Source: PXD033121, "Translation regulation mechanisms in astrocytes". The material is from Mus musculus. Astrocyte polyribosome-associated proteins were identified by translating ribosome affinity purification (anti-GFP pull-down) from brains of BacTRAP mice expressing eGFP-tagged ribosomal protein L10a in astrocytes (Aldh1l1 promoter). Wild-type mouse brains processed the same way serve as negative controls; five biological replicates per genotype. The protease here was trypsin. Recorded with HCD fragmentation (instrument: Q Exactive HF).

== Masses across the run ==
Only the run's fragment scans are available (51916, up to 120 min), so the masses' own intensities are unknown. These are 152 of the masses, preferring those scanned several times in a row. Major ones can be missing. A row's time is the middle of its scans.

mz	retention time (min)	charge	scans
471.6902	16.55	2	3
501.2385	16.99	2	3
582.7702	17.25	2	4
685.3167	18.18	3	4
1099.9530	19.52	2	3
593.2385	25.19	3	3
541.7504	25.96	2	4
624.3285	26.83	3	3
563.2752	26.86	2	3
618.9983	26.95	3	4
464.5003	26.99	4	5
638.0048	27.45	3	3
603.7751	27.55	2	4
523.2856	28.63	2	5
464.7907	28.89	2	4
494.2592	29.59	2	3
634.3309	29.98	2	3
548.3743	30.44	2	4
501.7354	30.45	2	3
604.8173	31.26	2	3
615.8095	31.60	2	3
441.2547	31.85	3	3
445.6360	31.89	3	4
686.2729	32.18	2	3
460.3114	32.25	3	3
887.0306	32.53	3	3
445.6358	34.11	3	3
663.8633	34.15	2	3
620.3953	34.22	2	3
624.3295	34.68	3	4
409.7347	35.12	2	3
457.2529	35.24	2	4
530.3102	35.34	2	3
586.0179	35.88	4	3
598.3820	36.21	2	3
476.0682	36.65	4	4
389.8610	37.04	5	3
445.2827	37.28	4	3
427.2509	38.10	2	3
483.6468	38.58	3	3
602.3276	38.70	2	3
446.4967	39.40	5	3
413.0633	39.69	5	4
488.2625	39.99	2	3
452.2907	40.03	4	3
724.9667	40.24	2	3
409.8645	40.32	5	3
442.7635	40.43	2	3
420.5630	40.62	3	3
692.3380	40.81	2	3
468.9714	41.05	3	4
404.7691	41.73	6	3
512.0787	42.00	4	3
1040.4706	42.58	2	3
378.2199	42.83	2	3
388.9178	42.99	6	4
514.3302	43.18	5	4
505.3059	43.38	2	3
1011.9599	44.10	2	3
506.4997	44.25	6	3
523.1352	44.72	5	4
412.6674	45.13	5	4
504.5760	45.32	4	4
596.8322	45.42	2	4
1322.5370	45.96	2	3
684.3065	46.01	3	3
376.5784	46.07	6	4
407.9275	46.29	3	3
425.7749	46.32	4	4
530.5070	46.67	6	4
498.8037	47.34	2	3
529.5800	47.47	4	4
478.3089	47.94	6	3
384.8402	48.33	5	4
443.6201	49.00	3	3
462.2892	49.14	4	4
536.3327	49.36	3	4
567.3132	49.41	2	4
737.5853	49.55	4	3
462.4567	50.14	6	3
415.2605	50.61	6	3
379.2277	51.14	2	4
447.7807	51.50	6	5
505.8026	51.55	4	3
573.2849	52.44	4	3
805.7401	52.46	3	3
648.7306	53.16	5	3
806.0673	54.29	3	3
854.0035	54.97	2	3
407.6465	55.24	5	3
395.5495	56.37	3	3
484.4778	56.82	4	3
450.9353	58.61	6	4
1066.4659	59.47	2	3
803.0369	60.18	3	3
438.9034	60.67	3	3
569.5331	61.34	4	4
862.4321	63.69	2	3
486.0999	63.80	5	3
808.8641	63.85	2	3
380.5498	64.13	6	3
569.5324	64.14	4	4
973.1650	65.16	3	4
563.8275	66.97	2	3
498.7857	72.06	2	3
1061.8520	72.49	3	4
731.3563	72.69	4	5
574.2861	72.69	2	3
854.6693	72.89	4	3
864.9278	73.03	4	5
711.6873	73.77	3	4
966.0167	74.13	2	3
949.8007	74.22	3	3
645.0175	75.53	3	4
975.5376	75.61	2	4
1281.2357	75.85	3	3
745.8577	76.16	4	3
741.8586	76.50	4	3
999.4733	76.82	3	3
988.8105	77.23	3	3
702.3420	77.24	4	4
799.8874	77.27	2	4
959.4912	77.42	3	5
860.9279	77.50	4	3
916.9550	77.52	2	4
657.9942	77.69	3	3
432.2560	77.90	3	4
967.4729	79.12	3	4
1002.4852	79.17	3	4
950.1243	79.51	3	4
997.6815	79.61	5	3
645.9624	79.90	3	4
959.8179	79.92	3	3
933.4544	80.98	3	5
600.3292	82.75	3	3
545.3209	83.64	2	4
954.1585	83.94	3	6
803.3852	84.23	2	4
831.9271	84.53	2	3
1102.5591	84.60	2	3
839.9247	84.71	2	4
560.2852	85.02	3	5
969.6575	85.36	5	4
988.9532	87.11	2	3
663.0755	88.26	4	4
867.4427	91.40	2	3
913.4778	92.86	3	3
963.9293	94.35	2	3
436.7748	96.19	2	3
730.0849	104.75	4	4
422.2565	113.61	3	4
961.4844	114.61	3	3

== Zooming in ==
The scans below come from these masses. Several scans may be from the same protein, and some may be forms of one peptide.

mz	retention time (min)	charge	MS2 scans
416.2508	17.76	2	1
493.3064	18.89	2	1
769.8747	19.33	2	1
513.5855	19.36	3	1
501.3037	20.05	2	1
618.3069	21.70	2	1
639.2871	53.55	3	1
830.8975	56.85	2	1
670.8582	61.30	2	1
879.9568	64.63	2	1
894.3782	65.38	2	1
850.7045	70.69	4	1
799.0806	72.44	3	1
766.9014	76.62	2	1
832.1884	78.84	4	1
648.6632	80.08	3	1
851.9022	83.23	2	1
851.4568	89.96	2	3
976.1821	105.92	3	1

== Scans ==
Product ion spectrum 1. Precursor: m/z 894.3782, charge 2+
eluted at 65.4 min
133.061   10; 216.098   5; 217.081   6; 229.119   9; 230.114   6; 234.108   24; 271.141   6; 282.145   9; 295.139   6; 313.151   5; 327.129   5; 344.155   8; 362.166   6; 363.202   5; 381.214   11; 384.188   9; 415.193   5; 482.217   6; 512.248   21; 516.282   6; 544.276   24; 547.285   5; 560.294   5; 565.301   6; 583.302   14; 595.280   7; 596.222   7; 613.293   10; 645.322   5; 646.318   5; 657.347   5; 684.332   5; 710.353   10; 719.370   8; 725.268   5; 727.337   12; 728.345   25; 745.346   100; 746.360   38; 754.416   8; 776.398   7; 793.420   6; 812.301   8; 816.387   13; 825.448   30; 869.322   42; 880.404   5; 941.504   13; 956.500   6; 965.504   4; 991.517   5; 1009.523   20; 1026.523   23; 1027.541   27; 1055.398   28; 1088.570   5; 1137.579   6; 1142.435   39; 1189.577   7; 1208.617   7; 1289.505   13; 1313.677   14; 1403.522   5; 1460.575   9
Plausible peptides:
- LDVGNFSWGSEC(+57.02)C(+57.02)TR (confidence 99%)
Source protein: Small ribosomal subunit protein eS8 (Rps8, P62242)
Explained peaks:
596.222,y4
725.268,y5
812.301,y6
869.322,y7
1055.398,y8
1142.435,y9
1289.505,y10
1403.522,y11
1460.575,y12
229.119,b2
646.318,b6
482.217,b5-NH3
271.141,internal-VGN

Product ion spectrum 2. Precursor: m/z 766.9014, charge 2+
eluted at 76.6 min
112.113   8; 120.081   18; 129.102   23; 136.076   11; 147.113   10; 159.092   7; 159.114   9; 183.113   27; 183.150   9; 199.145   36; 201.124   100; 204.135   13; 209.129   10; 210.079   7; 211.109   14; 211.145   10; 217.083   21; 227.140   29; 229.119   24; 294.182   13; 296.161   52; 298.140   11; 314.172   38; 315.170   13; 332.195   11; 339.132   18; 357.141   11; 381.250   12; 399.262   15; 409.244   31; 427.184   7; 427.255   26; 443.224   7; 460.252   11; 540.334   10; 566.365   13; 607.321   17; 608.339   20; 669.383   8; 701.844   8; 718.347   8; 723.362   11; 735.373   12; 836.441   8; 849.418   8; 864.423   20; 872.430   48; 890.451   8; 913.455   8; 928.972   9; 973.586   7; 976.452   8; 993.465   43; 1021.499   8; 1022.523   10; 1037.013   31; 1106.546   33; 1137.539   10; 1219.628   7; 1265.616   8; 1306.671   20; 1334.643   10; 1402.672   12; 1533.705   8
Plausible peptides:
- (+26.02)-ISSLLEEQFQQGK (confidence 85%)
Source protein: Small ribosomal subunit protein eS8 (Rps8, P62242)
Explained peaks:
147.113,y1
204.135,y2
332.195,y3
460.252,y4
607.321,y5
735.373,y6
864.423,y7
993.465,y8
1106.546,y9
1219.628,y10
1306.671,y11
227.140,b2
314.172,b3
427.255,b4
669.383,b6
129.102,y1-H2O
315.170,y3-NH3
443.224,y4-NH3
718.347,y6-NH3
209.129,b2-H2O
296.161,b3-H2O
409.244,b4-H2O
112.113,a1
199.145,a2
399.262,a4
183.113,internal-SL-H2O
201.124,internal-SL
120.081,F immonium

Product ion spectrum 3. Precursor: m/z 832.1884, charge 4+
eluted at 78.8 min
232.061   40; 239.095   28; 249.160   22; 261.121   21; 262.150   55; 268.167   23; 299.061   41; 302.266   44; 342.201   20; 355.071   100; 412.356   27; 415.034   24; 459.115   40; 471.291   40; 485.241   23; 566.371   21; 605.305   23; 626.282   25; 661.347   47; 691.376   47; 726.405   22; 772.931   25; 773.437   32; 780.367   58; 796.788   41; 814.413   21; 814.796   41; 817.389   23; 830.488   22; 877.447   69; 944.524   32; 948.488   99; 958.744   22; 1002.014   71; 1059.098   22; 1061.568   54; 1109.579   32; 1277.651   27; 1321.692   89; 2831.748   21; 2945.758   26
Plausible peptides:
- IITHPNFNGNTLDNDIMLIKLSSP(+15.99)ATLNSR (confidence 35%)
Source protein: Trypsin (P00761, Sus scrofa), a common contaminant, if the peptide is right
Explained peaks:
262.150,y2
948.488,y9
1061.568,y10
830.488,y15^2
1109.579,y20^2
605.305,b11^2

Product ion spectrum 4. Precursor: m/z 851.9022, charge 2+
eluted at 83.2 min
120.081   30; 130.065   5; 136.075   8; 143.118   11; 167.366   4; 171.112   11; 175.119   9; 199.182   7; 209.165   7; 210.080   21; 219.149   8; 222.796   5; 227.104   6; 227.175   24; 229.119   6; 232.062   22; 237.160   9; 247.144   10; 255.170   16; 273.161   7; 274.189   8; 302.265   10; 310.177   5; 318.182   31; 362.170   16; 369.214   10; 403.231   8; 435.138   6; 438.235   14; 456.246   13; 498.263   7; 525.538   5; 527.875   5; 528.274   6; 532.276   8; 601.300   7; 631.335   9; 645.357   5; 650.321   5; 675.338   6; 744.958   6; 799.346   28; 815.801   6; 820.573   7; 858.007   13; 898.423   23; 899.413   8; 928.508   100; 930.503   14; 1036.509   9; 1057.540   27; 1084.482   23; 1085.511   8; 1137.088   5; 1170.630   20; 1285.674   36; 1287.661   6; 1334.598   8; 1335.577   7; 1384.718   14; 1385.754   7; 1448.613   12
Plausible peptides:
- (+42.01)-VLNSYWVGEDSTYK (confidence 85%)
Source protein: Large ribosomal subunit protein eL15 (Rpl15, Q9CZM2)
Explained peaks:
310.177,y2
498.263,y4
799.346,y7
898.423,y8
1084.482,y9
1334.598,y11
1448.613,y12
255.170,b2
369.214,b3
456.246,b4
237.160,b2-H2O
438.235,b4-H2O
601.300,b5-H2O
227.175,a2
136.075,Y immonium

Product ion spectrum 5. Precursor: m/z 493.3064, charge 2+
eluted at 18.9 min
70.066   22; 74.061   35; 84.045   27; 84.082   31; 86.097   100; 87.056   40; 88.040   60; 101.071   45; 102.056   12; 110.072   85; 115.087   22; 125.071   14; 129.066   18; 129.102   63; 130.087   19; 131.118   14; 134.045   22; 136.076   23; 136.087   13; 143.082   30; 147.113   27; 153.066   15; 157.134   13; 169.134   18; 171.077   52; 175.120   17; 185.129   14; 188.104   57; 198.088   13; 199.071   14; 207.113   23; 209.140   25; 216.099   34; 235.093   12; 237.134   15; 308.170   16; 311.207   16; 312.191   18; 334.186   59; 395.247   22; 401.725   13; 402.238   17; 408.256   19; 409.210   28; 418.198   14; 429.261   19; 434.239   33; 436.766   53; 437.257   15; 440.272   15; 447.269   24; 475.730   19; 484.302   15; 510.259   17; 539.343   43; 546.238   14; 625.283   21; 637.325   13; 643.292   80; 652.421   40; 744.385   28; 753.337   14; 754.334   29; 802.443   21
Plausible peptides:
- (+26.02)-LGHLVHRK (confidence 40%)
Source protein: Large ribosomal subunit protein eL8 (Rpl7a, P12970), if the peptide is right
Explained peaks:
147.113,y1
440.272,y3
539.343,y4
652.421,y5
395.247,y6^2
334.186,b3
447.269,b4
129.102,y1-H2O
130.087,y1-NH3
429.261,b4-H2O
169.134,a2
484.302,precursor-H2O^2
308.170,internal-GHL
84.082,K-NH3 immonium
86.097,L/I immonium
110.072,H immonium

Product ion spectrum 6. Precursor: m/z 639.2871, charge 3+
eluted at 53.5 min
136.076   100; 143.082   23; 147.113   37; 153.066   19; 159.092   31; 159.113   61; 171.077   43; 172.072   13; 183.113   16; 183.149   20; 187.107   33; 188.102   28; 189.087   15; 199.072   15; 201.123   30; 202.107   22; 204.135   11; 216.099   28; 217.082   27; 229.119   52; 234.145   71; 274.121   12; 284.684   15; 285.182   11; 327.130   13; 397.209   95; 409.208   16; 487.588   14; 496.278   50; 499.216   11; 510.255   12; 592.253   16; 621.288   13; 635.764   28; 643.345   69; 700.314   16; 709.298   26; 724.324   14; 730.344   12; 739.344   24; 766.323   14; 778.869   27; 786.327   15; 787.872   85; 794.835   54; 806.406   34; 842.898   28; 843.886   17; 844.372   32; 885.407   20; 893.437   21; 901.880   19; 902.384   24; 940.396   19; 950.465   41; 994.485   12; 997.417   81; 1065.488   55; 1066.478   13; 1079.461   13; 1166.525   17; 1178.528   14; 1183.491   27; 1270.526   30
Compared with scan 1, this peptide measures about 128.10 Da heavier. The peaks in common include scan 1's b2. Moved by the same mass: that scan's y4 to 724.324 (y5 here), y6 to 940.396 (y7 here), y7 to 997.417 (y8 here), y8 to 1183.491 (y9 here), y9 to 1270.526 (y10 here).
Plausible peptides:
- LDVGNFSWGSEC(+57.02)C(+57.02)TRK (confidence 99%)
Source protein: Small ribosomal subunit protein eS8 (Rps8, P62242)
Explained peaks:
147.113,y1
724.324,y5
940.396,y7
997.417,y8
499.216,y8^2
1183.491,y9
592.253,y9^2
1270.526,y10
635.764,y10^2
709.298,y11^2
766.323,y12^2
794.835,y13^2
844.372,y14^2
901.880,y15^2
229.119,b2
786.327,y13-NH3^2
201.123,a2
159.092,W immonium
902.384,y15^2 M+1

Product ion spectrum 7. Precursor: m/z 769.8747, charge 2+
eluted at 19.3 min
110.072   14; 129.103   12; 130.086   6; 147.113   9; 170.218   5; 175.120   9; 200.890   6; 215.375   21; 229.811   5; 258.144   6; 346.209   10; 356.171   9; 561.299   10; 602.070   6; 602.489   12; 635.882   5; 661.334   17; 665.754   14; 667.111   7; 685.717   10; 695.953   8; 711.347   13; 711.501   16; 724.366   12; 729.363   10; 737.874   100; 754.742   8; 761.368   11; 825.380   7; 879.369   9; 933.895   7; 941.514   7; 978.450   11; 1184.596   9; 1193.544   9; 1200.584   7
Plausible peptides:
- M(+15.99)RTGVAC(+57.02)SVSQAQK (confidence 90%)
Source protein: Large ribosomal subunit protein uL6 (Rpl9, P51410)
Explained peaks:
147.113,y1
346.209,y3
561.299,y5
978.450,b9
1193.544,b11
129.103,y1-H2O
130.086,y1-NH3
258.144,y2-NH3
1200.584,b12-CH4SO
737.874,precursor-CH4SO^2
761.368,precursor-NH3^2

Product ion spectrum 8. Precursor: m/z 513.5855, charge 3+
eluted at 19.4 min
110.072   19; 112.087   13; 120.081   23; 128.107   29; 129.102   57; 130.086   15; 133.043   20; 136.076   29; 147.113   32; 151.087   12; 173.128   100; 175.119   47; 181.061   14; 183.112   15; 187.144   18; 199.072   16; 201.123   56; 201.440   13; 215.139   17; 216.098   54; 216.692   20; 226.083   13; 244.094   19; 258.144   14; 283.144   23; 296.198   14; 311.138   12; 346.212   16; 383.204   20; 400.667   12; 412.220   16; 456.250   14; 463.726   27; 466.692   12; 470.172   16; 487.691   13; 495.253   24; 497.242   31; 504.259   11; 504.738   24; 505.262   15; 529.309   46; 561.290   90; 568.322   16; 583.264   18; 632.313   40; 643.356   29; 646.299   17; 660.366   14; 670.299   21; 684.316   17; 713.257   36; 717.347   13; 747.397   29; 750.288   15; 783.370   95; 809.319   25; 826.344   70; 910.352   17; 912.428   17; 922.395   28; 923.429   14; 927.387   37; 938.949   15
Plausible peptides:
- M(+15.99)RTGVAC(+57.02)SVSQAQK (confidence 90%)
Source protein: Large ribosomal subunit protein uL6 (Rpl9, P51410)
Explained peaks:
147.113,y1
346.212,y3
660.366,y6
747.397,y7
561.290,b5
632.313,b6
129.102,y1-H2O
130.086,y1-NH3
258.144,y2-NH3
568.322,b6-CH4SO
112.087,R-NH3 immonium
133.043,C(cam) immonium

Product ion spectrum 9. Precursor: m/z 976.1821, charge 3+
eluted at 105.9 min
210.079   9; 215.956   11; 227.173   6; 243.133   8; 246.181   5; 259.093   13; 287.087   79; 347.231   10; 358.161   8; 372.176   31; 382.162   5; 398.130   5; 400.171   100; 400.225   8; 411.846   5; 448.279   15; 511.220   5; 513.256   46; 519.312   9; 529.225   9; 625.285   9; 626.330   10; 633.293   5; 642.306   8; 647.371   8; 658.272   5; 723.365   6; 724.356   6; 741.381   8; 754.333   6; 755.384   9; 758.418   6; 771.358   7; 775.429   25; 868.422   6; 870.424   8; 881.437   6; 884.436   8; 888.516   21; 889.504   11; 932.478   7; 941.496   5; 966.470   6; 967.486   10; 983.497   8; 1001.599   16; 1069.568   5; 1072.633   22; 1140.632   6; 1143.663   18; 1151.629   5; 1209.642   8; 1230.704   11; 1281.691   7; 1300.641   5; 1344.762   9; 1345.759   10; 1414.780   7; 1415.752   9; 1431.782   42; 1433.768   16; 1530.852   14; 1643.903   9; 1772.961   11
Plausible peptides:
- (+42.01)-DELILEGNDIELVSNSAALIQQATTVK (confidence 90%)
Source protein: Large ribosomal subunit protein uL6 (Rpl9, P51410)
Explained peaks:
246.181,y2
347.231,y3
448.279,y4
519.312,y5
647.371,y6
775.429,y7
888.516,y8
1001.599,y9
1072.633,y10
1143.663,y11
1230.704,y12
1344.762,y13
1431.782,y14
1530.852,y15
1772.961,y17
287.087,b2
400.171,b3
513.256,b4
626.330,b5
755.384,b6
382.162,b3-H2O
259.093,a2
372.176,a3
227.173,internal-LI
243.133,internal-EL
358.161,internal-DIE
1345.759,y13 M+1

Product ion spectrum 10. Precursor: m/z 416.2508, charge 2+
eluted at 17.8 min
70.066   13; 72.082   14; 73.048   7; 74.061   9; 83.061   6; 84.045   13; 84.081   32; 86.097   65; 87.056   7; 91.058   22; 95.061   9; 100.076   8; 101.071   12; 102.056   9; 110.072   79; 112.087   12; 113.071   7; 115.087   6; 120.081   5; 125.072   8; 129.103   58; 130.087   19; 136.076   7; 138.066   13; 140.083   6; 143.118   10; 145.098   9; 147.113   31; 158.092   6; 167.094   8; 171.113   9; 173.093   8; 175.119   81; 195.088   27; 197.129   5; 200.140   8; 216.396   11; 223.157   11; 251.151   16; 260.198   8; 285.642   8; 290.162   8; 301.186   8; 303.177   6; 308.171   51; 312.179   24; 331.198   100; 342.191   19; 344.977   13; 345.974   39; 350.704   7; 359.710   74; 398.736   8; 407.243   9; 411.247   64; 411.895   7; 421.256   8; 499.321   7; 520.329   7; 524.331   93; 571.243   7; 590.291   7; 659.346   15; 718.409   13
Plausible peptides:
- LGHLVHR (confidence 99%)
Source protein: Large ribosomal subunit protein eL8 (Rpl7a, P12970)
Explained peaks:
175.119,y1
312.179,y2
411.247,y3
524.331,y4
331.198,y5^2
718.409,y6
359.710,y6^2
171.113,b2
308.171,b3
421.256,b4
520.329,b5
158.092,y1-NH3
290.162,b3-H2O
143.118,a2
407.243,precursor-H2O^2
167.094,internal-GH-CO
195.088,internal-GH
223.157,internal-HL-CO
251.151,internal-HL
72.082,V immonium
86.097,L/I immonium
110.072,H immonium
112.087,R-NH3 immonium

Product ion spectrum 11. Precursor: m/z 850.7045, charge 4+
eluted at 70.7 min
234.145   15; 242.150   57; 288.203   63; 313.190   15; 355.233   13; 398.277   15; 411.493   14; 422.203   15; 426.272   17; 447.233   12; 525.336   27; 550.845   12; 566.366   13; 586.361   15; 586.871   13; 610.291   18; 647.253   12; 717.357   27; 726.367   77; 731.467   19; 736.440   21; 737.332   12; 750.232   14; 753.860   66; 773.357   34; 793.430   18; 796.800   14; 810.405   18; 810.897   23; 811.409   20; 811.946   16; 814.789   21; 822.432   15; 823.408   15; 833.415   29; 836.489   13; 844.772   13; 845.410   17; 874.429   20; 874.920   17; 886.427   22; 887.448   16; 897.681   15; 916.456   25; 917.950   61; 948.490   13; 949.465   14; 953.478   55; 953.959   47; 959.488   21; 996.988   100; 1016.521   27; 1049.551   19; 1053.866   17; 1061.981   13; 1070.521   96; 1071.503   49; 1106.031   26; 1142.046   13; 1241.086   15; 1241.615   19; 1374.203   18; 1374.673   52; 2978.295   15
Plausible peptides:
- GALLAVKPLGPTAAFSASQIPSEREDVQYDLR (confidence 90%)
Source protein: Phosphatidylinositol 4-phosphate 5-kinase type-1 gamma (Pip5k1c, O70161)
Explained peaks:
288.203,y2
793.430,y6
753.860,y12^2
810.405,y13^2
874.429,y14^2
917.950,y15^2
953.478,y16^2
996.988,y17^2
1070.521,y18^2
1106.031,y19^2
1374.203,y25^2
916.456,y25^3
242.150,b3
355.233,b4
426.272,b5
525.336,b6
550.845,b12-H2O^2
586.361,b13-H2O^2
398.277,a5

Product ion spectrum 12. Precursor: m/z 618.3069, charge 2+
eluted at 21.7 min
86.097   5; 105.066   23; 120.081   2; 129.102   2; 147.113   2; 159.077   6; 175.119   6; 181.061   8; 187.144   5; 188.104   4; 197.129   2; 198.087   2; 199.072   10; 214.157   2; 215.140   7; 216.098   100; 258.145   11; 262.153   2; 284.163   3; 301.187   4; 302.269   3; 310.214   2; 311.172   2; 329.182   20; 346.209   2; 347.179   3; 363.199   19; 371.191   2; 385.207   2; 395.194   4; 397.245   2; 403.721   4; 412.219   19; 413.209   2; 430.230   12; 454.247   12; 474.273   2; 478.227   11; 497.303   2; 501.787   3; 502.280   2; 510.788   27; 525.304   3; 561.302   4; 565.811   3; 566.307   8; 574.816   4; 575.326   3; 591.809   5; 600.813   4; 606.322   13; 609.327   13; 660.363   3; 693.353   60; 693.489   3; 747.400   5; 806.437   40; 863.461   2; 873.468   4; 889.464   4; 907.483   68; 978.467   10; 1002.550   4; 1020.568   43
Against scan 8, the neutral mass is about 303.14 Da lighter. The peaks in common include scan 8's y1, y3, y6 and y7. Shifted by that mass: scan 8's b6 to 329.182 (b4 here).
Plausible peptides:
- TGVAC(+57.02)SVSQAQK (confidence 90%)
Source protein: Large ribosomal subunit protein uL6 (Rpl9, P51410)
Explained peaks:
147.113,y1
346.209,y3
561.302,y5
660.363,y6
747.400,y7
978.467,y9
159.077,b2
258.145,b3
329.182,b4
129.102,y1-H2O
311.172,b4-H2O
301.187,a4

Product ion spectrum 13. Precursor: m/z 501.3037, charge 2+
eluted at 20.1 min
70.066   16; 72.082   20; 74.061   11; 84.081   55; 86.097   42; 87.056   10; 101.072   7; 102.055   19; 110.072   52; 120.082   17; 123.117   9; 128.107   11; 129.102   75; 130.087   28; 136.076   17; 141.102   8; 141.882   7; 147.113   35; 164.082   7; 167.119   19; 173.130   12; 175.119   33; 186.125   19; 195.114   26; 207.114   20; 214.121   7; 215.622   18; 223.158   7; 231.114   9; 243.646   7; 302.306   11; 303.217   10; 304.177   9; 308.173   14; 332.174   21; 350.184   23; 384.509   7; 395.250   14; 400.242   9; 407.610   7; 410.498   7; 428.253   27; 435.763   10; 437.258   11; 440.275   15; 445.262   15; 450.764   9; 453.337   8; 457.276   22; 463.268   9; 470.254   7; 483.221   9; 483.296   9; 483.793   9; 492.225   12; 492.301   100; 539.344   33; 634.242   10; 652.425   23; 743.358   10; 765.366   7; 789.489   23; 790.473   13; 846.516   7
Plausible peptides:
- (+42.01)-LGHLVHRK (confidence 85%)
Source protein: Large ribosomal subunit protein eL8 (Rpl7a, P12970)
Explained peaks:
147.113,y1
303.217,y2
440.275,y3
539.344,y4
652.425,y5
789.489,y6
395.250,y6^2
846.516,y7
350.184,b3
463.268,b4
428.253,b7^2
129.102,y1-H2O
130.087,y1-NH3
195.114,b2-H2O
332.174,b3-H2O
445.262,b4-H2O
128.107,a1
492.301,precursor-H2O^2
308.173,internal-GHL
72.082,V immonium
84.081,K-NH3 immonium
86.097,L/I immonium
110.072,H immonium

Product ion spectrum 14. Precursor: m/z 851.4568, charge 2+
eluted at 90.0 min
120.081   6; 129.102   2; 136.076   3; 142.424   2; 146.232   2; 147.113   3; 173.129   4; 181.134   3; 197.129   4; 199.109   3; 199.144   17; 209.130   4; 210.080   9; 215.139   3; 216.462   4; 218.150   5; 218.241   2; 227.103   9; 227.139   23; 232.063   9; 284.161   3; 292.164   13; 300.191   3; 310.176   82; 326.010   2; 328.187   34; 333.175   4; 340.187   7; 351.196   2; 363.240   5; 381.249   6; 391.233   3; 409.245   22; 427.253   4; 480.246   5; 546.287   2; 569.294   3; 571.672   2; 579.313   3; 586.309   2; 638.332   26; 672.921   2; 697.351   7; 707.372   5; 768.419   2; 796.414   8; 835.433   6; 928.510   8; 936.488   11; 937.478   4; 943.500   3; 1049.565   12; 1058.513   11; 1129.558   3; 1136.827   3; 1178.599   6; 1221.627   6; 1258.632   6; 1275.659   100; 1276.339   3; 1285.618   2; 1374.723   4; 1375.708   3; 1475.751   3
Plausible peptides:
- (+42.01)-ALTVPELTQQVFDAK (confidence 85%)
Source protein: Tubulin beta-5 chain (Tubb5, P99024)
Explained peaks:
147.113,y1
218.150,y2
333.175,y3
480.246,y4
579.313,y5
707.372,y6
835.433,y7
936.488,y8
1049.565,y9
1178.599,y10
1275.659,y11
638.332,y11^2
1374.723,y12
227.139,b2
328.187,b3
427.253,b4
129.102,y1-H2O
1258.632,y11-NH3
209.130,b2-H2O
310.176,b3-H2O
409.245,b4-H2O
199.144,a2
300.191,a3
197.129,internal-VP
199.109,internal-PE-CO
215.139,internal-LT
227.103,internal-PE
340.187,internal-PEL
569.294,internal-PELTQ
697.351,internal-PELTQQ
120.081,F immonium

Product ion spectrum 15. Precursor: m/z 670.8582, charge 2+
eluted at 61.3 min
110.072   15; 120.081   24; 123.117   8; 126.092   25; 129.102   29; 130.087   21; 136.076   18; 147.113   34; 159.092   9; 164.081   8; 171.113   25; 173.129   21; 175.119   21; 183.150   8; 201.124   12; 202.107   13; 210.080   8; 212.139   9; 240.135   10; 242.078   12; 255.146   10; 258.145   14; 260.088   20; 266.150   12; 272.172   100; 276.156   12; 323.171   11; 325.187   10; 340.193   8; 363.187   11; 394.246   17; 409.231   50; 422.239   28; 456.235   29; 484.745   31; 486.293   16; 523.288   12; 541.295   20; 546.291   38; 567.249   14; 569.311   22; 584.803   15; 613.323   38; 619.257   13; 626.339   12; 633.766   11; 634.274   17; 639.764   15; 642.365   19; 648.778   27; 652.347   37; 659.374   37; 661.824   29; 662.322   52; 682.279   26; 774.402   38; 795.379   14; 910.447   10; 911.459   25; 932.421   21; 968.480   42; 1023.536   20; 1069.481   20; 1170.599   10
Plausible peptides:
- (+42.01)-KFLDGIYVSEK (confidence 85%)
Source protein: Large ribosomal subunit protein uL6 (Rpl9, P51410)
Explained peaks:
147.113,y1
276.156,y2
363.187,y3
910.447,y8
1023.536,y9
1170.599,y10
171.113,b1
546.291,b4
129.102,y1-H2O
130.087,y1-NH3
258.145,y2-H2O
120.081,F immonium
136.076,Y immonium

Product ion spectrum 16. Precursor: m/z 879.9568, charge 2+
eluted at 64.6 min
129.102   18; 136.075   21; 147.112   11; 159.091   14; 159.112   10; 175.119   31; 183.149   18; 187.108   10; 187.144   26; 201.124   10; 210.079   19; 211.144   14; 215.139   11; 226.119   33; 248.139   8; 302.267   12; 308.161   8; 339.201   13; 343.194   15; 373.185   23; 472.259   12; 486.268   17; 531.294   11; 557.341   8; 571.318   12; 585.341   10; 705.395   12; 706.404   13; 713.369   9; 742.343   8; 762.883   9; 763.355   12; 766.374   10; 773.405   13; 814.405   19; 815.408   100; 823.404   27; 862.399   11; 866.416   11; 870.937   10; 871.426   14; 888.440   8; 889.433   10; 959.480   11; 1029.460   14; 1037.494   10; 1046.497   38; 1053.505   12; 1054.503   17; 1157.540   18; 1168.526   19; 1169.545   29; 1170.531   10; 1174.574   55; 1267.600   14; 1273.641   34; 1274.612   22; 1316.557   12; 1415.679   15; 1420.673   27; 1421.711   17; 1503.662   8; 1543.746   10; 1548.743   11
Plausible peptides:
- LPQFVQSADLEVQER (confidence 99%)
Source protein: AP-3 complex subunit delta-1 (Ap3d1, O54774)
Explained peaks:
175.119,y1
531.294,y4
773.405,y6
888.440,y7
959.480,y8
1046.497,y9
1174.574,y10
1273.641,y11
1548.743,y13
823.404,y14^2
211.144,b2
339.201,b3
486.268,b4
585.341,b5
1157.540,y10-NH3
766.374,y13-NH3^2
814.405,y14-H2O^2
183.149,a2
557.341,a5
870.937,precursor-H2O^2
871.426,precursor-NH3^2
373.185,internal-PQF

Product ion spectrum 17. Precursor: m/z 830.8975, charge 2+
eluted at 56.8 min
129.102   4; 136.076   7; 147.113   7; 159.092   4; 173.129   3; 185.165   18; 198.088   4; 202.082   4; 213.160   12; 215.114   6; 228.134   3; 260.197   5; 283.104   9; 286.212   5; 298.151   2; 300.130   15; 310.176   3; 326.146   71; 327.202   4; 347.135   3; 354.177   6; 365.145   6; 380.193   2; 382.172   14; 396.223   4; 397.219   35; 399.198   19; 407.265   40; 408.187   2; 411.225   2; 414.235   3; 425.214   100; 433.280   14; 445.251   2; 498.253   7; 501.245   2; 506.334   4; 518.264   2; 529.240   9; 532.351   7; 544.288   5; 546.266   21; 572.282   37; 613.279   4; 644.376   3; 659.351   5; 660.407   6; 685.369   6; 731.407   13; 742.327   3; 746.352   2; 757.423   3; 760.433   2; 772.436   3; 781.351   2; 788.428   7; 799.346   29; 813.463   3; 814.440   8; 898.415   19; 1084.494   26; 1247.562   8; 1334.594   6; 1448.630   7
Relative to scan 4, the neutral mass is about 42.01 Da lighter. The peaks in common include scan 4's y2, y4, y7, y8, y9, y11 and y12. Shifted by that mass: scan 4's b2 to 213.160, b3 to 327.202, b4 to 414.235.
Plausible peptides:
- VLNSYWVGEDSTYK (confidence 99%)
Source protein: Large ribosomal subunit protein eL15 (Rpl15, Q9CZM2)
Explained peaks:
147.113,y1
310.176,y2
411.225,y3
498.253,y4
613.279,y5
742.327,y6
799.346,y7
898.415,y8
1084.494,y9
1247.562,y10
1334.594,y11
1448.630,y12
213.160,b2
327.202,b3
414.235,b4
129.102,y1-H2O
396.223,b4-H2O
746.352,b6-NH3
185.165,a2
347.135,internal-NSY-H2O
365.145,internal-NSY
136.076,Y immonium
159.092,W immonium

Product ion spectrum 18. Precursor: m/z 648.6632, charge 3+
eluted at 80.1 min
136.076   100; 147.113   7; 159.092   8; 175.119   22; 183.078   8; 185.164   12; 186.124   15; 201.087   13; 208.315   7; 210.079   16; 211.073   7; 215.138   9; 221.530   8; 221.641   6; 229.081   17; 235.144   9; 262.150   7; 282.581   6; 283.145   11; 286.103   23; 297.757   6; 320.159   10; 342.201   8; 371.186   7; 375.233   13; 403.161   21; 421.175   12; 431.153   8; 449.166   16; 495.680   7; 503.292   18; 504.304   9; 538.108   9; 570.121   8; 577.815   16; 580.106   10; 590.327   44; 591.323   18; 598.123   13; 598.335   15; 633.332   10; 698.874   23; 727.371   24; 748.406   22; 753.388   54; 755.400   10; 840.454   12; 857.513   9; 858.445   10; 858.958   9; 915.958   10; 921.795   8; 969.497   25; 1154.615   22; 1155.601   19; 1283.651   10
Plausible peptides:
- (+42.01)-ADGYVLEGKELEFYLR (confidence 80%)
Source protein: Small ribosomal subunit protein eS8 (Rps8, P62242), if the peptide is right
Explained peaks:
175.119,y1
598.335,y4
727.371,y5
840.454,y6
969.497,y7
1154.615,y9
577.815,y9^2
1283.651,y10
698.874,y11^2
748.406,y12^2
858.445,y14^2
915.958,y15^2
229.081,b2
286.103,b3
449.166,b4
633.332,y10-H2O^2
211.073,b2-H2O
431.153,b4-H2O
201.087,a2
186.124,internal-GK
320.159,internal-GYV
342.201,internal-VLE
136.076,Y immonium

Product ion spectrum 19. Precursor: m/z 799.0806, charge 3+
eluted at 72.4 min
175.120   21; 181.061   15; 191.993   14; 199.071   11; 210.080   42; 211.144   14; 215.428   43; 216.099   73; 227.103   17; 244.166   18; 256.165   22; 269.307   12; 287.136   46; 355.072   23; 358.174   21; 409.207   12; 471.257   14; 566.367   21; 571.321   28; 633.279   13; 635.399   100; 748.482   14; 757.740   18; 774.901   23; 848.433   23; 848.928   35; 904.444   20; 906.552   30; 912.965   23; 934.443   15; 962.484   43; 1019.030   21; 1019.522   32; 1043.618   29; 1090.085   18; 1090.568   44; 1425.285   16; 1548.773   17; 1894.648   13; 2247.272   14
Plausible peptides:
- SQAALVEFGADFDHSAIPIHIR isolated at M+1 (confidence 99%)
Source protein: PNMA family member 8B (Pnma8b, G3X9N3)
Explained peaks:
175.120,y1
635.399,y5
748.482,y6
906.552,y8
1043.618,y9
1548.773,y14
774.901,y14^2
848.433,y15^2
912.965,y16^2
962.484,y17^2
1019.030,y18^2
1090.085,y20^2
216.099,b2
287.136,b3
358.174,b4
471.257,b5
904.444,y16-NH3^2
199.071,b2-NH3
211.144,internal-IP
256.165,internal-AAL
848.928,y15^2 M+1

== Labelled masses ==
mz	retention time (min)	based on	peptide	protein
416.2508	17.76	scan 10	LGHLVHR	Rpl7a
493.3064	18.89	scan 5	(+26.02)-LGHLVHRK (only a guess)	Rpl7a, if the peptide is right
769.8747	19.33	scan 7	M(+15.99)RTGVAC(+57.02)SVSQAQK	Rpl9
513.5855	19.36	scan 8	M(+15.99)RTGVAC(+57.02)SVSQAQK	Rpl9
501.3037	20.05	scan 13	(+42.01)-LGHLVHRK	Rpl7a
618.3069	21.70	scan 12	TGVAC(+57.02)SVSQAQK	Rpl9
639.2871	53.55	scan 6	LDVGNFSWGSEC(+57.02)C(+57.02)TRK	Rps8
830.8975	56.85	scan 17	VLNSYWVGEDSTYK	Rpl15
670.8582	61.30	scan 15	(+42.01)-KFLDGIYVSEK	Rpl9
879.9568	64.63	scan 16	LPQFVQSADLEVQER	Ap3d1
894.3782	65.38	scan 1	LDVGNFSWGSEC(+57.02)C(+57.02)TR	Rps8
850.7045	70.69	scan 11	GALLAVKPLGPTAAFSASQIPSEREDVQYDLR	Pip5k1c
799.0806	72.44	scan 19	SQAALVEFGADFDHSAIPIHIR isolated at M+1	Pnma8b
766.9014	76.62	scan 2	(+26.02)-ISSLLEEQFQQGK	Rps8
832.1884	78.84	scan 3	IITHPNFNGNTLDNDIMLIKLSSP(+15.99)ATLNSR (only a guess)	Trypsin (P00761) of Sus scrofa, a contaminant, if the peptide is right
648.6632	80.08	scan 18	(+42.01)-ADGYVLEGKELEFYLR (uncertain)	Rps8, if the peptide is right
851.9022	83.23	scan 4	(+42.01)-VLNSYWVGEDSTYK	Rpl15
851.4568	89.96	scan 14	(+42.01)-ALTVPELTQQVFDAK	Tubb5
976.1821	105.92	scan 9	(+42.01)-DELILEGNDIELVSNSAALIQQATTVK	Rpl9

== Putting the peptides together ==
- Scans 1, 2 and 6: 3 peptides of Small ribosomal subunit protein eS8 (Rps8, P62242). These scans cover residues 60-75 and 158-170 of its 208 residues. Scan 18 may belong here too.
- Scans 7, 8, 9, 12 and 15: 4 peptides of Large ribosomal subunit protein uL6 (Rpl9, P51410). These scans cover residues 128-168 and 174-184 of its 192 residues.
- Scans 10 and 13: 2 peptides of Large ribosomal subunit protein eL8 (Rpl7a, P12970). These scans cover residues 190-197 of its 266 residues. Scan 5 may belong here too.